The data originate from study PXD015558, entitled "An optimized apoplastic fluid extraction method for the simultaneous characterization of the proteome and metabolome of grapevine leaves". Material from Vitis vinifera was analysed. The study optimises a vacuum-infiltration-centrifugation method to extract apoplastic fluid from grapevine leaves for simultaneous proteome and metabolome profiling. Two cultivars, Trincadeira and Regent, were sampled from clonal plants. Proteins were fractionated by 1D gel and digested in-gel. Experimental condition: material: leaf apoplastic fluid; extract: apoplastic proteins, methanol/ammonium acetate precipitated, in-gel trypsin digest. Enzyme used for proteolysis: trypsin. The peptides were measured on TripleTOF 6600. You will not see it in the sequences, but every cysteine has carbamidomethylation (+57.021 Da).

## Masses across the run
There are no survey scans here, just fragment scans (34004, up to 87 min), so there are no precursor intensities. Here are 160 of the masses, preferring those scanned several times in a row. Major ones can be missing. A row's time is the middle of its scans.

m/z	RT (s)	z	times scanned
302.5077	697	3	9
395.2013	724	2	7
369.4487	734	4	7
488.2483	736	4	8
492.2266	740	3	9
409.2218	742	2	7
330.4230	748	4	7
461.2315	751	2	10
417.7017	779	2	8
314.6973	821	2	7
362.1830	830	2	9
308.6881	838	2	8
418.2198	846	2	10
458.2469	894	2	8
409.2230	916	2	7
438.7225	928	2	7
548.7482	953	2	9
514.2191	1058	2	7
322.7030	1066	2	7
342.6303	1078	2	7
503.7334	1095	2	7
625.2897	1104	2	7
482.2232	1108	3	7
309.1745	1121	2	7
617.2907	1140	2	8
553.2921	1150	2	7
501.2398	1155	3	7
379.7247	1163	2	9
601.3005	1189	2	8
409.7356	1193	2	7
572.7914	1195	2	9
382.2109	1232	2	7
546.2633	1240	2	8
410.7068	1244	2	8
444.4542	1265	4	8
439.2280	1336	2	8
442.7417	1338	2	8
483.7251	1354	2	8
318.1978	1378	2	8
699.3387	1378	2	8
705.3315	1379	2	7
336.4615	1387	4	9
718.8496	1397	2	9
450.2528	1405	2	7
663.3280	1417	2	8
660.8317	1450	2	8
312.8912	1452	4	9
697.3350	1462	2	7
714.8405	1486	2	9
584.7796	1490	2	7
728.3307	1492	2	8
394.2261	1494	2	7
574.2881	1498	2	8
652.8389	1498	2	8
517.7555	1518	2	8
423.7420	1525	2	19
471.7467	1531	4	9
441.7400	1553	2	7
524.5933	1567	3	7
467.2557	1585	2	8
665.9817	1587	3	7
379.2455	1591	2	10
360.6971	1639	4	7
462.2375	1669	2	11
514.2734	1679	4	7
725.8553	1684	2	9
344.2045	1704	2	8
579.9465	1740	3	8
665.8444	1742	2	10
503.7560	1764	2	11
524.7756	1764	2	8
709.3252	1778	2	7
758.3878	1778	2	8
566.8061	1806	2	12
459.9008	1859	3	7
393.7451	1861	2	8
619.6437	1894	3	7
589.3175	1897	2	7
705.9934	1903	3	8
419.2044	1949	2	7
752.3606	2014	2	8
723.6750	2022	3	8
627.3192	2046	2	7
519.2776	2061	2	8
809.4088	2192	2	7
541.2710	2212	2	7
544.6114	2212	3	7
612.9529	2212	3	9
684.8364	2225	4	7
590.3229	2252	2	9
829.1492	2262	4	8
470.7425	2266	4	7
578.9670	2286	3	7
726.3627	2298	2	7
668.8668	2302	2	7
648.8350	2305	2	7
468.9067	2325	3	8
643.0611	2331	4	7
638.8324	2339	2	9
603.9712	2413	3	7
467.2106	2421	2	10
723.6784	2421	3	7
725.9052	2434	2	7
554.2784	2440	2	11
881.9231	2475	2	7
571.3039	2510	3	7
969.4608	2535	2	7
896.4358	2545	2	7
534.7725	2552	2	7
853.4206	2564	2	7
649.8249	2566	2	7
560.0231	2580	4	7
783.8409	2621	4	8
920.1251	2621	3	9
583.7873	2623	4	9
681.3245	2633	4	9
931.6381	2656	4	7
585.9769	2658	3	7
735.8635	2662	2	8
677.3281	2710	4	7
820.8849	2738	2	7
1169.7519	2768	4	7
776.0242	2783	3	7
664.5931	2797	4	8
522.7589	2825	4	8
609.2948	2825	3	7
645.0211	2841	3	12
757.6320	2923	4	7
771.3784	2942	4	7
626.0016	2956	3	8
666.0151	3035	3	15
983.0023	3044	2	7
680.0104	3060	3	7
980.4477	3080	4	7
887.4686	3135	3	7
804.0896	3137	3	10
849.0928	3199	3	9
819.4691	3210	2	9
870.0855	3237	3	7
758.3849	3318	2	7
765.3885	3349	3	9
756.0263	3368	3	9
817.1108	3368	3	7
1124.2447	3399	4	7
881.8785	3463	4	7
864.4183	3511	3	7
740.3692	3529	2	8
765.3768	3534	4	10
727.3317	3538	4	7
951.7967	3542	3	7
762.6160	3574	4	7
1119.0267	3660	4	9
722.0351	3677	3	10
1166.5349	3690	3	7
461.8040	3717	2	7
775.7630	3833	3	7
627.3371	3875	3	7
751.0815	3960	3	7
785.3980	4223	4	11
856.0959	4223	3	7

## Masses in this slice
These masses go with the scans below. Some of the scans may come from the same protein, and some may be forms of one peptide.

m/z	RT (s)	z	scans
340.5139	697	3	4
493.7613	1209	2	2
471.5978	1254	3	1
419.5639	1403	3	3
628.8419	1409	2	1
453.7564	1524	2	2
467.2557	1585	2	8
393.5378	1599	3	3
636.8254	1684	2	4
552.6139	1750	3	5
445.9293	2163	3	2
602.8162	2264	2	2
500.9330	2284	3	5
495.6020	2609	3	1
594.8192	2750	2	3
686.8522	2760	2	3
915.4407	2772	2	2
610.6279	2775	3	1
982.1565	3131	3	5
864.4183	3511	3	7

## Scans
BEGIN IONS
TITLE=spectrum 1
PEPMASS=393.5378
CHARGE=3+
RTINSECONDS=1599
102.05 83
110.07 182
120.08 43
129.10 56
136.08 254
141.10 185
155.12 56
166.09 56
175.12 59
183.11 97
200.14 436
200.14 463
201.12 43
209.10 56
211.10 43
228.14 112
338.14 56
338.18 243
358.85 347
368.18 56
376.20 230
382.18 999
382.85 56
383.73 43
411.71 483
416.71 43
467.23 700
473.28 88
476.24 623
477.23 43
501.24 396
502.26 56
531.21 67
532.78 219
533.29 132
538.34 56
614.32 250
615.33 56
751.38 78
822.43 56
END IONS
Top candidate: NLEAHIYYR (near certain, 99%)
What each peak is:
102.05  immonium E
110.07  immonium H
136.08  immonium Y
175.12  y1
200.14  a2
209.10  int(AH)
211.10  b2-NH3
228.14  b2
338.18  y2
376.20  y5^2
411.71  y6^2
467.23  y7-H2O^2
476.24  y7^2
501.24  y3
532.78  y8^2
533.29  y8^2 isotope
614.32  y4
615.33  y4 isotope
751.38  y5
822.43  y6

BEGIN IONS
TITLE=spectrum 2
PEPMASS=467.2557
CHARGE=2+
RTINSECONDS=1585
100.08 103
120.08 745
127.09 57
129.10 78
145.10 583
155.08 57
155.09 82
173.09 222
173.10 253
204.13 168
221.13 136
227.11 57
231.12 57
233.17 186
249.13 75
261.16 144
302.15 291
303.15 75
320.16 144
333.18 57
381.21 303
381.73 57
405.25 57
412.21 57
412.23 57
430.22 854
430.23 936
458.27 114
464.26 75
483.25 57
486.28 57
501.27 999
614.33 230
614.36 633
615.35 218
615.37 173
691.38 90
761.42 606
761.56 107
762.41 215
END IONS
Top candidate: ATFLAPEGK (near certain, 99%)
What each peak is:
120.08  immonium F
129.10  y1-H2O
145.10  a2
155.08  b2-H2O
173.09  b2
204.13  y2
221.13  int(TF-CO)
227.11  int(PE)
233.17  int(FL-CO)
249.13  int(TF)
261.16  int(FL)
302.15  b3-H2O
303.15  b3-H2O isotope
320.16  b3
333.18  y3
381.21  y7^2
412.23  y4-H2O
430.23  y4
483.25  y5-H2O
486.28  b5-H2O
501.27  y5
614.36  y6
615.35  y6 isotope
615.37  y6 isotope
761.42  y7
762.41  y7 isotope

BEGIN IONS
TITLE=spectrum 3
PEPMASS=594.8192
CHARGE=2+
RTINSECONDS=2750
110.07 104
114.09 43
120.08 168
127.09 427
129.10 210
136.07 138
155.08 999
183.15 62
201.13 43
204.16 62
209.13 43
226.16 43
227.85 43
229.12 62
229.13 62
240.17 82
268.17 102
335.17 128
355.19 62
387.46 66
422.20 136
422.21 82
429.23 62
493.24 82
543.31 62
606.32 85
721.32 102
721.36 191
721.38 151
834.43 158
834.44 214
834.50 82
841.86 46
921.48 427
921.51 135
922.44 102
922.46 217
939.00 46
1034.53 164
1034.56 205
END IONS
Top candidate: GPLSLDLASMGK (near certain, 99%)
What each peak is:
127.09  a2
129.10  y1-H2O
155.08  b2
201.13  int(LS)
229.12  int(LD)
240.17  a3
268.17  b3
335.17  y3
355.19  b4
422.21  y4
429.23  int(LSLD)
493.24  y5
606.32  y6
721.36  y7
834.44  y8
921.48  y9
1034.56  y10

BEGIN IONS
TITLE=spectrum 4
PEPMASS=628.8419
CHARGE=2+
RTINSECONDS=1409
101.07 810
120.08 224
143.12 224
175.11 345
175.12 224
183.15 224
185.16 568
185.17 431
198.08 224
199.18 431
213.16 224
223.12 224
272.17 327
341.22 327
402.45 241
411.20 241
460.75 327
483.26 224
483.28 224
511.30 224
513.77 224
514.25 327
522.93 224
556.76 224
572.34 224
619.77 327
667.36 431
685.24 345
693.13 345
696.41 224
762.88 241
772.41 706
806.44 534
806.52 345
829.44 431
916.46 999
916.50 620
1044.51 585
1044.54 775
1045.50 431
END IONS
Top candidate: VLQSGSIHYPR (near certain, 99%)
What each peak is:
101.07  immonium Q
175.12  y1
185.17  a2
213.16  b2
272.17  y2
341.22  b3
513.77  y9-H2O^2
514.25  y9-NH3^2
667.36  b7-H2O
772.41  y6
829.44  y7
916.46  y8
1044.51  y9

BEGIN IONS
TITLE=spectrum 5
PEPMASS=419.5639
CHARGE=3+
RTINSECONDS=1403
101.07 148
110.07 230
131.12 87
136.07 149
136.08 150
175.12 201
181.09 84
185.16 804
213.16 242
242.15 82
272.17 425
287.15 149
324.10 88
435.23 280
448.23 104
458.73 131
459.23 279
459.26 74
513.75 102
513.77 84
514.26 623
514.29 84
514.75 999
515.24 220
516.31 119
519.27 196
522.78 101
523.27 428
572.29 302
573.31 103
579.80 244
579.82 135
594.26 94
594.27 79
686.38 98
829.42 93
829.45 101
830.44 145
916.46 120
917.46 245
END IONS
The same neutral mass as scan 4, at another charge and at about the same time. Recurring here: that scan's b2, y2, y7 and y8.
Top candidate: VLQSGSIHYPR (near certain, 99%)
What each peak is:
101.07  immonium Q
110.07  immonium H
136.08  immonium Y
175.12  y1
185.16  a2
213.16  b2
242.15  int(LQ)
272.17  y2
435.23  y3
458.73  y8^2
513.75  y9-H2O^2
514.26  y9-NH3^2
522.78  y9^2
572.29  b6
829.42  y7
916.46  y8

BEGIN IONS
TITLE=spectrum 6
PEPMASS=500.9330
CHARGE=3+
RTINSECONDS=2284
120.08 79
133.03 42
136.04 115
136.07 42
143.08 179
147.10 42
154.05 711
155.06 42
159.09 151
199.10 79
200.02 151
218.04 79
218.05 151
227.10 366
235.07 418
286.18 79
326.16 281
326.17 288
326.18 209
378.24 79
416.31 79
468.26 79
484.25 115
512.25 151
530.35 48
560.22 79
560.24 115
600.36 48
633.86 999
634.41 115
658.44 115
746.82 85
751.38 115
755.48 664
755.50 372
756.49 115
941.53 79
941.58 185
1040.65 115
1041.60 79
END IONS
Top candidate: SM[Oxidation]PEVWPEIIRK (near certain, 99%)
What each peak is:
159.09  immonium W
227.10  int(PE)
235.07  b2
286.18  y2-NH3
326.17  int(PEV)
378.24  y6^2
416.31  y3
512.25  int(PEVW)
560.24  b5
633.86  y10^2
658.44  y5
755.48  y6
941.58  y7
1040.65  y8

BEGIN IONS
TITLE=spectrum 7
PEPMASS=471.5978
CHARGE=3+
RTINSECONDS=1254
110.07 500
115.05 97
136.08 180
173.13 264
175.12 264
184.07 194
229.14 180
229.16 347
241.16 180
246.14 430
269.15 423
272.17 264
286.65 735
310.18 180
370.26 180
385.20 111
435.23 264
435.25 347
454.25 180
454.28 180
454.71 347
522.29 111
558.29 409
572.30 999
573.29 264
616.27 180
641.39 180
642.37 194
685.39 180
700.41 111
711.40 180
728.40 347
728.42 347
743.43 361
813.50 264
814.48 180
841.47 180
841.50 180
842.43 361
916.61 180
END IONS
Relative to scan 5, this peptide measures about 156.10 Da heavier. The peaks in common include scan 5's y2 and y3. Moved by the same mass: that scan's b6 to 728.40 (b7 here).
Top candidate: RVLQSGSIHYPR (very likely, 90%)
What each peak is:
110.07  immonium H
136.08  immonium Y
175.12  y1
272.17  y2
286.65  y4^2
435.23  y3
572.30  y4
641.39  b6
685.39  y5
700.41  a7
711.40  b7-NH3
728.40  b7
813.50  a8
841.50  b8

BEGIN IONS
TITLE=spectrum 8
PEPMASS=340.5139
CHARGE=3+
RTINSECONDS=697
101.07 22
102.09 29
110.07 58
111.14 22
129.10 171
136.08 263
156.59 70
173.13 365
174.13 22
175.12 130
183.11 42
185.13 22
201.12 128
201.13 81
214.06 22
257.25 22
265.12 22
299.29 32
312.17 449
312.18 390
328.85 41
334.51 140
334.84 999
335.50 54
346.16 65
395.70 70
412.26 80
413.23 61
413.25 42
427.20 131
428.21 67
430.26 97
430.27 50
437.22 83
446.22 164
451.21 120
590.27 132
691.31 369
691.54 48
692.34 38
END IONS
Top candidate: KTVTYDHR (near certain, 99%)
What each peak is:
110.07  immonium H
136.08  immonium Y
156.59  y2^2
173.13  int(TV-CO)
174.13  int(TV-CO) isotope
175.12  y1
183.11  int(TV-H2O)
201.13  int(TV)
265.12  int(TY)
312.18  y2
334.51  precursor-H2O^3
334.84  precursor-NH3^3
346.16  y5^2
395.70  y6^2
412.26  b4-H2O
413.25  b4-NH3
427.20  y3
428.21  y3 isotope
430.26  b4
437.22  y7-H2O^2
446.22  y7^2
590.27  y4
691.31  y5

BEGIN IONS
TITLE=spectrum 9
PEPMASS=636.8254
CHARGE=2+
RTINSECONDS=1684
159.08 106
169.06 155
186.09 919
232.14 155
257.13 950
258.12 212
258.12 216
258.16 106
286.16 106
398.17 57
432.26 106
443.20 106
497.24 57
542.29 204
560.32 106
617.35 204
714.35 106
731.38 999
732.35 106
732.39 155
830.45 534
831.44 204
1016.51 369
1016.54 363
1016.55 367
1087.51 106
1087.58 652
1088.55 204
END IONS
Top candidate: GQAWVNGQSIGR (near certain, 99%)
What each peak is:
169.06  b2-NH3
186.09  b2
232.14  y2
257.13  b3
258.12  int(AW)
432.26  y4
443.20  b4
542.29  b5
560.32  y5
617.35  y6
714.35  y7-NH3
731.38  y7
732.39  y7 isotope
830.45  y8
1016.54  y9
1087.58  y10

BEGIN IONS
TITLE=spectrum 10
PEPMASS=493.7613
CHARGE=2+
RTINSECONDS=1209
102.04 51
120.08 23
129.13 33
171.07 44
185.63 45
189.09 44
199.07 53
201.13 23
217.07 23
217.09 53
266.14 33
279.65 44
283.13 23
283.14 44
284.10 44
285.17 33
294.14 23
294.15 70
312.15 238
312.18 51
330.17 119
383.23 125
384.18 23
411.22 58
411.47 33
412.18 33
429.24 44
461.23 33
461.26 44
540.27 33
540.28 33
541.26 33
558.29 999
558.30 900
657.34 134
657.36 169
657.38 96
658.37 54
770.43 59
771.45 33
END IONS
Top candidate: ESIVPGQEK (near certain, 99%)
What each peak is:
189.09  a2
199.07  b2-H2O
217.09  b2
279.65  y5^2
283.14  int(PGQ)
312.15  b3-H2O
330.17  b3
411.22  b4-H2O
412.18  int(PGQE)
429.24  b4
461.23  y4
540.28  y5-H2O
541.26  y5-NH3
558.29  y5
657.36  y6
658.37  y6 isotope
770.43  y7

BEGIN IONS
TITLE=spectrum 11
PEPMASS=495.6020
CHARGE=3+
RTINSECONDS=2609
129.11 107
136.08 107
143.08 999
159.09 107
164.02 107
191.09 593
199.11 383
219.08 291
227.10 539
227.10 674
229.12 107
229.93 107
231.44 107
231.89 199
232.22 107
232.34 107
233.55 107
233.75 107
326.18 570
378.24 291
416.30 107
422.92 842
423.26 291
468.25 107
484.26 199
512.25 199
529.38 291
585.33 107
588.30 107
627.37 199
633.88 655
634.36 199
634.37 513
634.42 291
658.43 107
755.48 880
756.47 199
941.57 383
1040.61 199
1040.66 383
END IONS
Relative to scan 6, the neutral mass is about 15.99 Da lighter. Shared peaks include that scan's y3, y5, y6, y6^2 and y7. Moved by the same mass: that scan's b2 to 219.08.
Top candidate: SMPEVWPEIIRK (near certain, 99%)
What each peak is:
129.11  y1-H2O
191.09  a2
219.08  b2
378.24  y6^2
416.30  y3
422.92  y10^3
512.25  int(PEVW)
529.38  y4
585.33  y9^2
633.88  y10^2
658.43  y5
755.48  y6
941.57  y7
1040.61  y8

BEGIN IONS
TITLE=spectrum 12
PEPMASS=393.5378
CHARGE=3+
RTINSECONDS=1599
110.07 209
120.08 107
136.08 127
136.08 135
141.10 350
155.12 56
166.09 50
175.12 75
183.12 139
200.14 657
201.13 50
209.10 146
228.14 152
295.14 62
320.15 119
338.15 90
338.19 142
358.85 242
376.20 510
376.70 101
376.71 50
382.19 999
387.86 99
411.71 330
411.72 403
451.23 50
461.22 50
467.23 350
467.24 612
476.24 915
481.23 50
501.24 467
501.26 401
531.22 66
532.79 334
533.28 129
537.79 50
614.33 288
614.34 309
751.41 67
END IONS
Same precursor as scan 1 and at about the same time. Recurring here: that scan's y1, y2, y3, y4, y5^2, y6^2, y7^2 and y8^2.
Top candidate: NLEAHIYYR (near certain, 99%)
What each peak is:
110.07  immonium H
136.08  immonium Y
175.12  y1
200.14  a2
209.10  int(AH)
228.14  b2
338.15  int(EAH)
338.19  y2
376.20  y5^2
376.70  y5^2 isotope
376.71  y5^2 isotope
387.86  precursor-NH3^3
411.71  y6^2
451.23  int(LEAH)
467.24  y7-H2O^2
476.24  y7^2
501.24  y3
532.79  y8^2
533.28  y8^2 isotope
614.33  y4
751.41  y5

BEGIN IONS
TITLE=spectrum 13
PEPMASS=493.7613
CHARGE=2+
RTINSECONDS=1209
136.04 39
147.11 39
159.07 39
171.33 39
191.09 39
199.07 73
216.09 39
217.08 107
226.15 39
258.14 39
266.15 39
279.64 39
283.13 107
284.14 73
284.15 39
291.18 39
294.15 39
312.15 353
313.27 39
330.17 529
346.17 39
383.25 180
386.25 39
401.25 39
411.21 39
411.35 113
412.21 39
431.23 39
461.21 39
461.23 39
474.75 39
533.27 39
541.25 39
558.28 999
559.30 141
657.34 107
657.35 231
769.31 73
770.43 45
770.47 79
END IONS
The same precursor as scan 10 and at about the same time. Shared peaks include that scan's b2, b3, y4, y5, y5^2, y6 and y7.
Top candidate: ESIVPGQEK (near certain, 99%)
What each peak is:
147.11  y1
199.07  b2-H2O
217.08  b2
258.14  y2-H2O
279.64  y5^2
312.15  b3-H2O
330.17  b3
411.21  b4-H2O
461.23  y4
541.25  y5-NH3
558.28  y5
657.35  y6
770.43  y7

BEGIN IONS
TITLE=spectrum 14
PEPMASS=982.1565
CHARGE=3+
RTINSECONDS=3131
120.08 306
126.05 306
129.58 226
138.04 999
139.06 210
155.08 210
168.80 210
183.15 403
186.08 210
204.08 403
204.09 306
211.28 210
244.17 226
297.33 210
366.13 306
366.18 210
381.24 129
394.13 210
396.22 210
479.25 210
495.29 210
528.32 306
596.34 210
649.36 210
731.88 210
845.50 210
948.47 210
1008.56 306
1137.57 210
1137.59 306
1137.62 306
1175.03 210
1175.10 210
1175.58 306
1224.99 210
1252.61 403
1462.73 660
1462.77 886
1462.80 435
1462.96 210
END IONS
Top candidate: TAGGPLVATSYDYDAPIDEYGFIRQPK (very likely, 90%)
What each peak is:
120.08  immonium F
155.08  b2-H2O
244.17  y2
366.13  int(SYD)
366.18  b5-H2O
394.13  int(DYD)
479.25  b6-H2O
528.32  y4
596.34  b7
649.36  b8-H2O
731.88  y12^2
845.50  y7
948.47  y26^3
1008.56  y8
1137.59  y9
1175.03  y20^2
1252.61  y10
1462.77  y12

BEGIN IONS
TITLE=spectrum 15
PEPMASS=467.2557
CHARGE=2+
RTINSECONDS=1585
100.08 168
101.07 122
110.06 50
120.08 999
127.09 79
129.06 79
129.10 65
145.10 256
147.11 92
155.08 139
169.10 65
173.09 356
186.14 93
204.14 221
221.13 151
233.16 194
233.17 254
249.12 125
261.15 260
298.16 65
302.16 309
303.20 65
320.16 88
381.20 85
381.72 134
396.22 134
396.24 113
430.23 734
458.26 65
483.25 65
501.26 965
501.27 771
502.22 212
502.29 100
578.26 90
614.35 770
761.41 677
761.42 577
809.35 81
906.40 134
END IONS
The same precursor as scan 2 and at about the same time. Shared peaks include that scan's b2, b3, y2, y4, y5, y6 and y7.
Top candidate: ATFLAPEGK (near certain, 99%)
What each peak is:
120.08  immonium F
129.10  y1-H2O
145.10  a2
147.11  y1
155.08  b2-H2O
169.10  int(AP)
173.09  b2
204.14  y2
221.13  int(TF-CO)
249.12  int(TF)
302.16  b3-H2O
320.16  b3
430.23  y4
458.26  precursor-H2O^2
483.25  y5-H2O
501.26  y5
614.35  y6
761.42  y7

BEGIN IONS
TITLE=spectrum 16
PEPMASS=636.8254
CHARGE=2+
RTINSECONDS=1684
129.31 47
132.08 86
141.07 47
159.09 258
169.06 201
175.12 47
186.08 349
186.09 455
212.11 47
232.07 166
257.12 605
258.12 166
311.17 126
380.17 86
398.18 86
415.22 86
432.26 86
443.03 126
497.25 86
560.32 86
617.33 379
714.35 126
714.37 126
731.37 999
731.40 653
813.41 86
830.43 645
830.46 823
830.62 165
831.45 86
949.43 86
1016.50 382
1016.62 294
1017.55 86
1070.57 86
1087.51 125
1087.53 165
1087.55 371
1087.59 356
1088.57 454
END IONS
The same precursor as scan 9 and at about the same time. The peaks in common include scan 9's b2, b3, y4, y5, y7 and y8.
Top candidate: GQAWVNGQSIGR (near certain, 99%)
What each peak is:
159.09  immonium W
169.06  b2-NH3
175.12  y1
186.09  b2
257.12  b3
415.22  y4-NH3
432.26  y4
560.32  y5
617.33  y6
714.35  y7-NH3
731.37  y7
813.41  y8-NH3
830.46  y8
831.45  y8 isotope
1016.50  y9
1070.57  y10-NH3
1087.55  y10
1088.57  y10 isotope

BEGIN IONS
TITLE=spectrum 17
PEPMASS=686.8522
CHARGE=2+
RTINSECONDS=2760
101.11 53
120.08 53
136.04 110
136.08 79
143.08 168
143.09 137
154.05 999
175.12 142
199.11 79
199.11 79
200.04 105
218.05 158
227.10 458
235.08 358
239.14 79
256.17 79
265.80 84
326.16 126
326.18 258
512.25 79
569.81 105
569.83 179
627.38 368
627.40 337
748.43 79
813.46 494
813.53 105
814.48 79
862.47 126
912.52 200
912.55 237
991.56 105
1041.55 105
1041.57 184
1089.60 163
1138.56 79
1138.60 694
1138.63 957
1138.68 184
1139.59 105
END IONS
Against scan 6, this peptide measures about 128.09 Da lighter. Shared peaks include scan 6's b2. Shifted by that mass, divided by the ion's charge: scan 6's y6 to 627.38 (y5 here), y10^2 to 569.81 (y9^2 here).
Top candidate: SM[Oxidation]PEVWPEIIR (near certain, 99%)
What each peak is:
175.12  y1
235.08  b2
512.25  int(PEVW)
569.81  y9^2
627.38  y5
813.46  y6
912.52  y7
1041.57  y8
1138.63  y9

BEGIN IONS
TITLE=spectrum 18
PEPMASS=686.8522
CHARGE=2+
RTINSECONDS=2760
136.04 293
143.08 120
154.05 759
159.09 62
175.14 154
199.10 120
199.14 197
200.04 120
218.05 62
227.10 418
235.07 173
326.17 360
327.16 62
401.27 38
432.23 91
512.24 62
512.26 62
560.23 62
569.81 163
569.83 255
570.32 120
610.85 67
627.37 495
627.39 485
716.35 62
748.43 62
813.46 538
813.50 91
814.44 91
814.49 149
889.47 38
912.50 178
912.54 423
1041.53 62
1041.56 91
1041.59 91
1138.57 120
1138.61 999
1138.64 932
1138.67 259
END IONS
Same precursor as scan 17 and at about the same time. Shared peaks include that scan's b2, y5, y6, y8, y9 and y9^2.
Top candidate: SM[Oxidation]PEVWPEIIR (near certain, 99%)
What each peak is:
159.09  immonium W
235.07  b2
326.17  int(PEV)
401.27  y3
512.24  int(PEVW)
560.23  b5
569.81  y9^2
570.32  y9^2 isotope
627.39  y5
813.46  y6
912.54  y7
1041.56  y8
1138.61  y9

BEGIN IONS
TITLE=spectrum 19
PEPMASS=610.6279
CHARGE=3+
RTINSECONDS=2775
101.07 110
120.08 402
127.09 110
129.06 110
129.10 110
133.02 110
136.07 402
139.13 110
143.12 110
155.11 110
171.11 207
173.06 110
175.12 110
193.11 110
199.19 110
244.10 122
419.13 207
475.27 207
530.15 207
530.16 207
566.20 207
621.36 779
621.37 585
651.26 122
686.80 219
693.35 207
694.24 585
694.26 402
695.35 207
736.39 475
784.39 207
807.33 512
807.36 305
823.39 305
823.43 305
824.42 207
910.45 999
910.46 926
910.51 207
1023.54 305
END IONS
Top candidate: QCEEFLISSDPTYLK (very likely, 90%)
What each peak is:
101.07  a1
129.10  y1-H2O
136.07  immonium Y
419.13  int(CEE)
530.16  b4-NH3
621.36  y5
694.26  b5
736.39  y6
807.33  b6
823.43  y7
824.42  y7 isotope
910.45  y8
1023.54  y9

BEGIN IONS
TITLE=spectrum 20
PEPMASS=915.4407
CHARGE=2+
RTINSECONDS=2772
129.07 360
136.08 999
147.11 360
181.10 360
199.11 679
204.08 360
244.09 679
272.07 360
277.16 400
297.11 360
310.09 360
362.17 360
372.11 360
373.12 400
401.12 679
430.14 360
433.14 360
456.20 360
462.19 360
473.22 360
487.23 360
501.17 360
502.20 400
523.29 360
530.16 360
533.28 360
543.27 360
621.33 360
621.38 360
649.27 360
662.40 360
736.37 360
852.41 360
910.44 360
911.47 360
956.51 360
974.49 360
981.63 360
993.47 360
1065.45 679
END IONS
Top candidate: QCEEFLISSDPTYLK (very likely, 90%)
What each peak is:
136.08  immonium Y
147.11  y1
272.07  b2-NH3
362.17  int(PTY)
401.12  b3-NH3
530.16  b4-NH3
621.38  y5
736.37  y6
910.44  y8

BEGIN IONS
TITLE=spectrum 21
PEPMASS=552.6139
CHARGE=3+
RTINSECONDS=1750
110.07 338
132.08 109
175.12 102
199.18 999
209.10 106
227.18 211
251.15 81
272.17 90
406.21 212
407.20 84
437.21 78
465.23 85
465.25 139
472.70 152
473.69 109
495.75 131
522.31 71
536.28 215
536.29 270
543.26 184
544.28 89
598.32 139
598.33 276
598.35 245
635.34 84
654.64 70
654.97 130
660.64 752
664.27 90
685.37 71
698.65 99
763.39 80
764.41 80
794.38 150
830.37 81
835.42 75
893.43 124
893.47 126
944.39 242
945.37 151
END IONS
Top candidate: NCGQPAQTLYHIPR via the M+1 peak (very likely, 85%); or another sequence or form (long shot, 15%)
What each peak is:
110.07  immonium H
175.12  y1
272.17  y2
522.31  y4
598.33  y10^2

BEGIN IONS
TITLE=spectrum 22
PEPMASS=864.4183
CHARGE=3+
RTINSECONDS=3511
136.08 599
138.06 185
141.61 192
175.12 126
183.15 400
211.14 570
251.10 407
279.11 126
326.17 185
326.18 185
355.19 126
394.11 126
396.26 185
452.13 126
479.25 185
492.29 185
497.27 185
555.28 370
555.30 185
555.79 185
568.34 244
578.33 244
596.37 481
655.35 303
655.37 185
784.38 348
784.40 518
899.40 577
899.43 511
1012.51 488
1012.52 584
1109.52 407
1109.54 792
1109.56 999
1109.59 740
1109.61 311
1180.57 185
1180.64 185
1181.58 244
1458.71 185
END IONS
Against scan 14, the neutral mass is about 353.21 Da lighter. Moved by the same mass, divided by the ion's charge: that scan's y7 to 492.29 (y4 here), y8 to 655.35 (y5 here), y12 to 1109.56 (y9 here), y12^2 to 555.28 (y9^2 here).
Top candidate: TAGGPLVATSYDYDAPIDEYGFIR (very likely, 90%)
What each peak is:
136.08  immonium Y
175.12  y1
326.17  int(PID)
479.25  b6-H2O
492.29  y4
497.27  b6
555.28  y9^2
555.79  y9^2 isotope
578.33  b7-H2O
655.35  y5
784.40  y6
899.43  y7
1012.51  y8
1109.56  y9
1180.57  y10
1181.58  y21^2
1458.71  y12

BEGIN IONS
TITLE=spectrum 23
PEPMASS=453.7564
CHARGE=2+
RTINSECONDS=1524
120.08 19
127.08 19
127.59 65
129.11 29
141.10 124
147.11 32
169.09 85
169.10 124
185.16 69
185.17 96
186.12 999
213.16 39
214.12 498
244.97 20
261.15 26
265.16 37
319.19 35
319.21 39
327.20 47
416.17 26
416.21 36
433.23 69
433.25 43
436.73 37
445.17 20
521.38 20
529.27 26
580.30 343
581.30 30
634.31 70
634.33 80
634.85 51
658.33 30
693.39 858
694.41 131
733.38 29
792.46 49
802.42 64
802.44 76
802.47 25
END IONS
Top candidate: NVIFNTAK (near certain, 99%)
What each peak is:
147.11  y1
185.17  int(VI-CO)
186.12  a2
213.16  int(VI)
214.12  b2
261.15  int(IF)
319.19  y3
327.20  b3
416.21  y4-NH3
433.25  y4
580.30  y5
693.39  y6
792.46  y7

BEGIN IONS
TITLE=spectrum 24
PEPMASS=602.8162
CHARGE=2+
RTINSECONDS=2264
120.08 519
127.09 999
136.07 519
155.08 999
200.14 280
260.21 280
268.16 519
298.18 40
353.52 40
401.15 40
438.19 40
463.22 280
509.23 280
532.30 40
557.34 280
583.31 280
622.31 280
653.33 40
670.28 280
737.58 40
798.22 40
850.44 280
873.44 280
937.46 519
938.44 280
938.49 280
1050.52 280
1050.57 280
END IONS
Relative to scan 3, the neutral mass is about 15.99 Da heavier. Shared peaks include that scan's b2 and b3. Shifted by that mass: that scan's y5 to 509.23, y6 to 622.31, y8 to 850.44, y9 to 937.46, y10 to 1050.57.
Top candidate: GPLSLDLASM[Oxidation]GK (near certain, 99%)
What each peak is:
127.09  a2
155.08  b2
268.16  b3
438.19  y4
509.23  y5
583.31  b6
622.31  y6
850.44  y8
937.46  y9
1050.57  y10

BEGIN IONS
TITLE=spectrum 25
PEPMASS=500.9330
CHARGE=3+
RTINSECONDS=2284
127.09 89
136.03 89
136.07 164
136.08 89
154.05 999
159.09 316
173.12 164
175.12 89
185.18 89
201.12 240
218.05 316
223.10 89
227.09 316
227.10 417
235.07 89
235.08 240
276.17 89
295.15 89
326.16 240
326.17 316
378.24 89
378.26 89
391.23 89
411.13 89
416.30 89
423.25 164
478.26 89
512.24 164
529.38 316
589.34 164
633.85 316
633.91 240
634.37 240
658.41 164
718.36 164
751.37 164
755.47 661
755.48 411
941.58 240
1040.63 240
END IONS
Same precursor as scan 6 and at about the same time. Shared peaks include scan 6's b2, y6, y6^2, y7, y8 and y10^2.
Top candidate: SM[Oxidation]PEVWPEIIRK (near certain, 99%)
What each peak is:
159.09  immonium W
235.08  b2
326.17  int(PEV)
378.24  y6^2
416.30  y3
512.24  int(PEVW)
529.38  y4
633.85  y10^2
658.41  y5
755.48  y6
941.58  y7
1040.63  y8

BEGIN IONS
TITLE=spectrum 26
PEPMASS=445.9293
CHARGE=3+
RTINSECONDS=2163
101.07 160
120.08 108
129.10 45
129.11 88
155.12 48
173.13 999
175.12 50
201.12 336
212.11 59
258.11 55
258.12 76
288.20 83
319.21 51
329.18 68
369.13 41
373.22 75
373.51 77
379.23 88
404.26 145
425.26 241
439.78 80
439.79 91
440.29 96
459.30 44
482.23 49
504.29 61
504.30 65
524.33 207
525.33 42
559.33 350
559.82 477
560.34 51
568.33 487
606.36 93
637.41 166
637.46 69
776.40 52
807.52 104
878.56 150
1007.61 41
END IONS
Top candidate: TVQEAGLLVHLR (near certain, 99%)
What each peak is:
101.07  immonium Q
173.13  a2
175.12  y1
201.12  b2
258.11  int(QE)
288.20  y2
319.21  y5^2
329.18  b3
379.23  y10^3
404.26  y7^2
425.26  y3
439.78  y8^2
504.30  y9^2
524.33  y4
559.33  y10-H2O^2
559.82  y10-NH3^2
568.33  y10^2
637.41  y5
807.52  y7
878.56  y8
1007.61  y9

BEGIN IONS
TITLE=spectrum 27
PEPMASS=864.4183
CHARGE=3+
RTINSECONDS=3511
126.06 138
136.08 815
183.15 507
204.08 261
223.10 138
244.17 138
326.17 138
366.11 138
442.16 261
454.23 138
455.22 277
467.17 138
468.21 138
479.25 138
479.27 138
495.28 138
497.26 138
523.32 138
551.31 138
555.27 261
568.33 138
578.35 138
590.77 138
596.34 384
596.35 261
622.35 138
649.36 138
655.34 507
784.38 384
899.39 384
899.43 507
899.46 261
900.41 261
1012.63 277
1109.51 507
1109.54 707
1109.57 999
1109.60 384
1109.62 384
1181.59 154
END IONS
The same precursor as scan 22 and at about the same time. The peaks in common include that scan's b6, y5, y7, y9 and y21^2.
Top candidate: TAGGPLVATSYDYDAPIDEYGFIR (very likely, 90%)
What each peak is:
136.08  y2-NH3^2
326.17  int(PID)
442.16  int(YDY)
467.17  int(TSYD)
479.27  b6-H2O
497.26  b6
555.27  y9^2
578.35  b7-H2O
596.34  b7
649.36  b8-H2O
655.34  y5
784.38  y6
899.43  y7
1109.57  y9
1181.59  y21^2

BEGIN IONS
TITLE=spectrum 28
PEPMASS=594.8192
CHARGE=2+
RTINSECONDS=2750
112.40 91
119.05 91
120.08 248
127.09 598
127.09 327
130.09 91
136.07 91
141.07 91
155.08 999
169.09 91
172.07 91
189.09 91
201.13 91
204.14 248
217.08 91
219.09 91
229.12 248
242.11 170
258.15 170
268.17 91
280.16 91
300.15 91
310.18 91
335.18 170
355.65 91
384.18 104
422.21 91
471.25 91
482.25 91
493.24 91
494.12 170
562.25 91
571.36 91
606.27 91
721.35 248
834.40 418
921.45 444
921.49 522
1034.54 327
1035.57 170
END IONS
Same precursor as scan 3 and at about the same time. Shared peaks include that scan's b2, b3, y4, y5, y7, y9 and y10.
Top candidate: GPLSLDLASMGK (near certain, 99%)
What each peak is:
127.09  a2
130.09  y1-NH3
155.08  b2
201.13  int(LS)
204.14  y2
229.12  int(LD)
268.17  b3
300.15  int(DLA)
335.18  y3
422.21  y4
493.24  y5
721.35  y7
921.45  y9
1034.54  y10

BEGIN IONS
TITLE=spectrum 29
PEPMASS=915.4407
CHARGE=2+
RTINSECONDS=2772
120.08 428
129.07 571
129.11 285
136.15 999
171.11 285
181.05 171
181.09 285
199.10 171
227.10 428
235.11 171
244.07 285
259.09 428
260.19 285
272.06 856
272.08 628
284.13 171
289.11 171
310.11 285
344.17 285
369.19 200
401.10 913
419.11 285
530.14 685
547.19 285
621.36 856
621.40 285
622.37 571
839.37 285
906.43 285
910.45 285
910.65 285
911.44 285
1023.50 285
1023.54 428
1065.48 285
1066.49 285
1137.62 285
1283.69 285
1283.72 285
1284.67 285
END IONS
The same neutral mass as scan 19, in a different charge state and at about the same time. Shared peaks include that scan's y5, y8 and y9.
Top candidate: QCEEFLISSDPTYLK (very likely, 90%)
What each peak is:
120.08  immonium F
260.19  y2
272.08  b2-NH3
289.11  b2
401.10  b3-NH3
530.14  b4-NH3
547.19  b4
621.36  y5
622.37  y5 isotope
906.43  precursor-H2O^2
910.45  y8
911.44  y8 isotope
1023.54  y9
1283.69  y11
1284.67  y11 isotope

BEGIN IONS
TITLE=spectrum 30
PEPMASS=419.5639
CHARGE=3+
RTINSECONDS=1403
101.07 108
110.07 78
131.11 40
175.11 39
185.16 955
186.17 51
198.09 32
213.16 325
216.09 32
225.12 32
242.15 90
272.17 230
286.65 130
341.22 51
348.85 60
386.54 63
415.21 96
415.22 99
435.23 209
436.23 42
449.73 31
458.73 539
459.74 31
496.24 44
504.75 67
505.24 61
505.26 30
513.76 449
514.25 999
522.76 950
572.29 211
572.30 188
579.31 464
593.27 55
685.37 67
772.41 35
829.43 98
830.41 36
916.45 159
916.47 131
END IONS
The same precursor as scan 5 and at about the same time. Recurring here: that scan's b2, b6, y2, y3, y7, y8 and y8^2.
Top candidate: VLQSGSIHYPR (near certain, 99%)
What each peak is:
101.07  immonium Q
110.07  immonium H
185.16  a2
186.17  a2 isotope
198.09  int(QS-H2O)
213.16  b2
216.09  int(QS)
242.15  int(LQ)
272.17  y2
286.65  y4^2
341.22  b3
348.85  y9^3
386.54  y10^3
415.22  y7^2
435.23  y3
436.23  y3 isotope
449.73  y8-H2O^2
458.73  y8^2
513.76  y9-H2O^2
514.25  y9-NH3^2
522.76  y9^2
572.30  b6
579.31  y10^2
772.41  y6
829.43  y7
916.47  y8

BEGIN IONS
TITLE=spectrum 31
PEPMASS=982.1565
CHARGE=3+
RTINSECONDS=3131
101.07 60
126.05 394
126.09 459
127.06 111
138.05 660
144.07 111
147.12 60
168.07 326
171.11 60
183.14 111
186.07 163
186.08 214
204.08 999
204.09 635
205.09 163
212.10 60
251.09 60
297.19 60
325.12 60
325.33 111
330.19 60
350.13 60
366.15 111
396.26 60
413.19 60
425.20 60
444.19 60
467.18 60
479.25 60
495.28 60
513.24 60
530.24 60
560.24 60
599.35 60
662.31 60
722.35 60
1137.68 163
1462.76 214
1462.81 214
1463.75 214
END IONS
Top candidate: TAGGPLVATSYDYDAPIDEYGFIRQPK (toss-up, 60%); or another sequence or form (toss-up, 40%)
What each peak is:
101.07  immonium Q
147.12  y1
212.10  b3-H2O
479.25  b6-H2O
1462.76  y12
1463.75  y12 isotope

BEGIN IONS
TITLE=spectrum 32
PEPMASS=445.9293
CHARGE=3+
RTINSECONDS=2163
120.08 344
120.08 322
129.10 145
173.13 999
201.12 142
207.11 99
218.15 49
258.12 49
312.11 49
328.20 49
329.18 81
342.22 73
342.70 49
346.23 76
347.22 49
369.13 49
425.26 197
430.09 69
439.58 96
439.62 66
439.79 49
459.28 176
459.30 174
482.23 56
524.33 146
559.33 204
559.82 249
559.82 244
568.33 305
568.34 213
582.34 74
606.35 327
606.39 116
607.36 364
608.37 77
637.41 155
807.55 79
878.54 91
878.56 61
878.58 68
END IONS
The same precursor as scan 26 and at about the same time. The peaks in common include scan 26's b2, b3, y3, y4, y5, y8 and y10^2.
Top candidate: TVQEAGLLVHLR (near certain, 99%)
What each peak is:
173.13  a2
201.12  b2
329.18  b3
425.26  y3
439.79  y8^2
524.33  y4
559.33  y10-H2O^2
559.82  y10-NH3^2
559.82  y10-H2O^2 isotope
568.33  y10^2
637.41  y5
807.55  y7
878.56  y8

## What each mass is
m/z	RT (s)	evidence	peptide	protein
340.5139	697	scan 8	KTVTYDHR	Beta-galactosidase (A0ABY9CMQ8)
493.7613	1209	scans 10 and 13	ESIVPGQEK	Beta-galactosidase (A0ABY9CMQ8)
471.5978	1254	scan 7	RVLQSGSIHYPR	Beta-galactosidase (A0ABY9CMQ8)
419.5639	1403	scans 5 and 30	VLQSGSIHYPR	Beta-galactosidase (A0ABY9CMQ8)
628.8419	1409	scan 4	VLQSGSIHYPR	Beta-galactosidase (A0ABY9CMQ8)
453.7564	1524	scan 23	NVIFNTAK	Beta-galactosidase (A0ABY9CMQ8)
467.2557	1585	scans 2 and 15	ATFLAPEGK	Beta-galactosidase (A0ABY9CMQ8)
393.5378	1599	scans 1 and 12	NLEAHIYYR	Beta-galactosidase (A0ABY9CMQ8)
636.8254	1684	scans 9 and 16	GQAWVNGQSIGR	Beta-galactosidase (A0ABY9CMQ8)
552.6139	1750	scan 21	NCGQPAQTLYHIPR via the M+1 peak	Beta-galactosidase (A0ABY9CMQ8)
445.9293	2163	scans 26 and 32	TVQEAGLLVHLR	Beta-galactosidase (A0ABY9CMQ8)
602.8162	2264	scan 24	GPLSLDLASM[Oxidation]GK	Beta-galactosidase (A0ABY9CMQ8)
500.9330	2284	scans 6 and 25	SM[Oxidation]PEVWPEIIRK	Beta-galactosidase (A0ABY9CMQ8)
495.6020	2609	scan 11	SMPEVWPEIIRK	Beta-galactosidase (A0ABY9CMQ8)
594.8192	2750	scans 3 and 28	GPLSLDLASMGK	Beta-galactosidase (A0ABY9CMQ8)
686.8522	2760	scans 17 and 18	SM[Oxidation]PEVWPEIIR	Beta-galactosidase (A0ABY9CMQ8)
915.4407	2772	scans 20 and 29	QCEEFLISSDPTYLK	Beta-galactosidase (A0ABY9CMQ8)
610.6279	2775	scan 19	QCEEFLISSDPTYLK	Beta-galactosidase (A0ABY9CMQ8)
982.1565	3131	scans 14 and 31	TAGGPLVATSYDYDAPIDEYGFIRQPK	Beta-galactosidase (A0ABY9CMQ8)
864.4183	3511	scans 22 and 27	TAGGPLVATSYDYDAPIDEYGFIR	Beta-galactosidase (A0ABY9CMQ8)

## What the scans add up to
- Scans 1, 2, 3, 4, 5, 6, 7, 8, 9, 10, 11, 12, 13, 14, 15, 16, 17, 18, 19, 20, 21, 22, 23, 24, 25, 26, 27, 28, 29, 30 and 32: 16 peptides of Beta-galactosidase (VitviT2T_015009, A0ABY9CMQ8). These scans cover residues 23-30, 39-62, 101-112, 300-326, 339-353, 357-365, 407-414, 486-494, 628-660 and 690-703 of its 843 residues. Scan 31 may belong here too.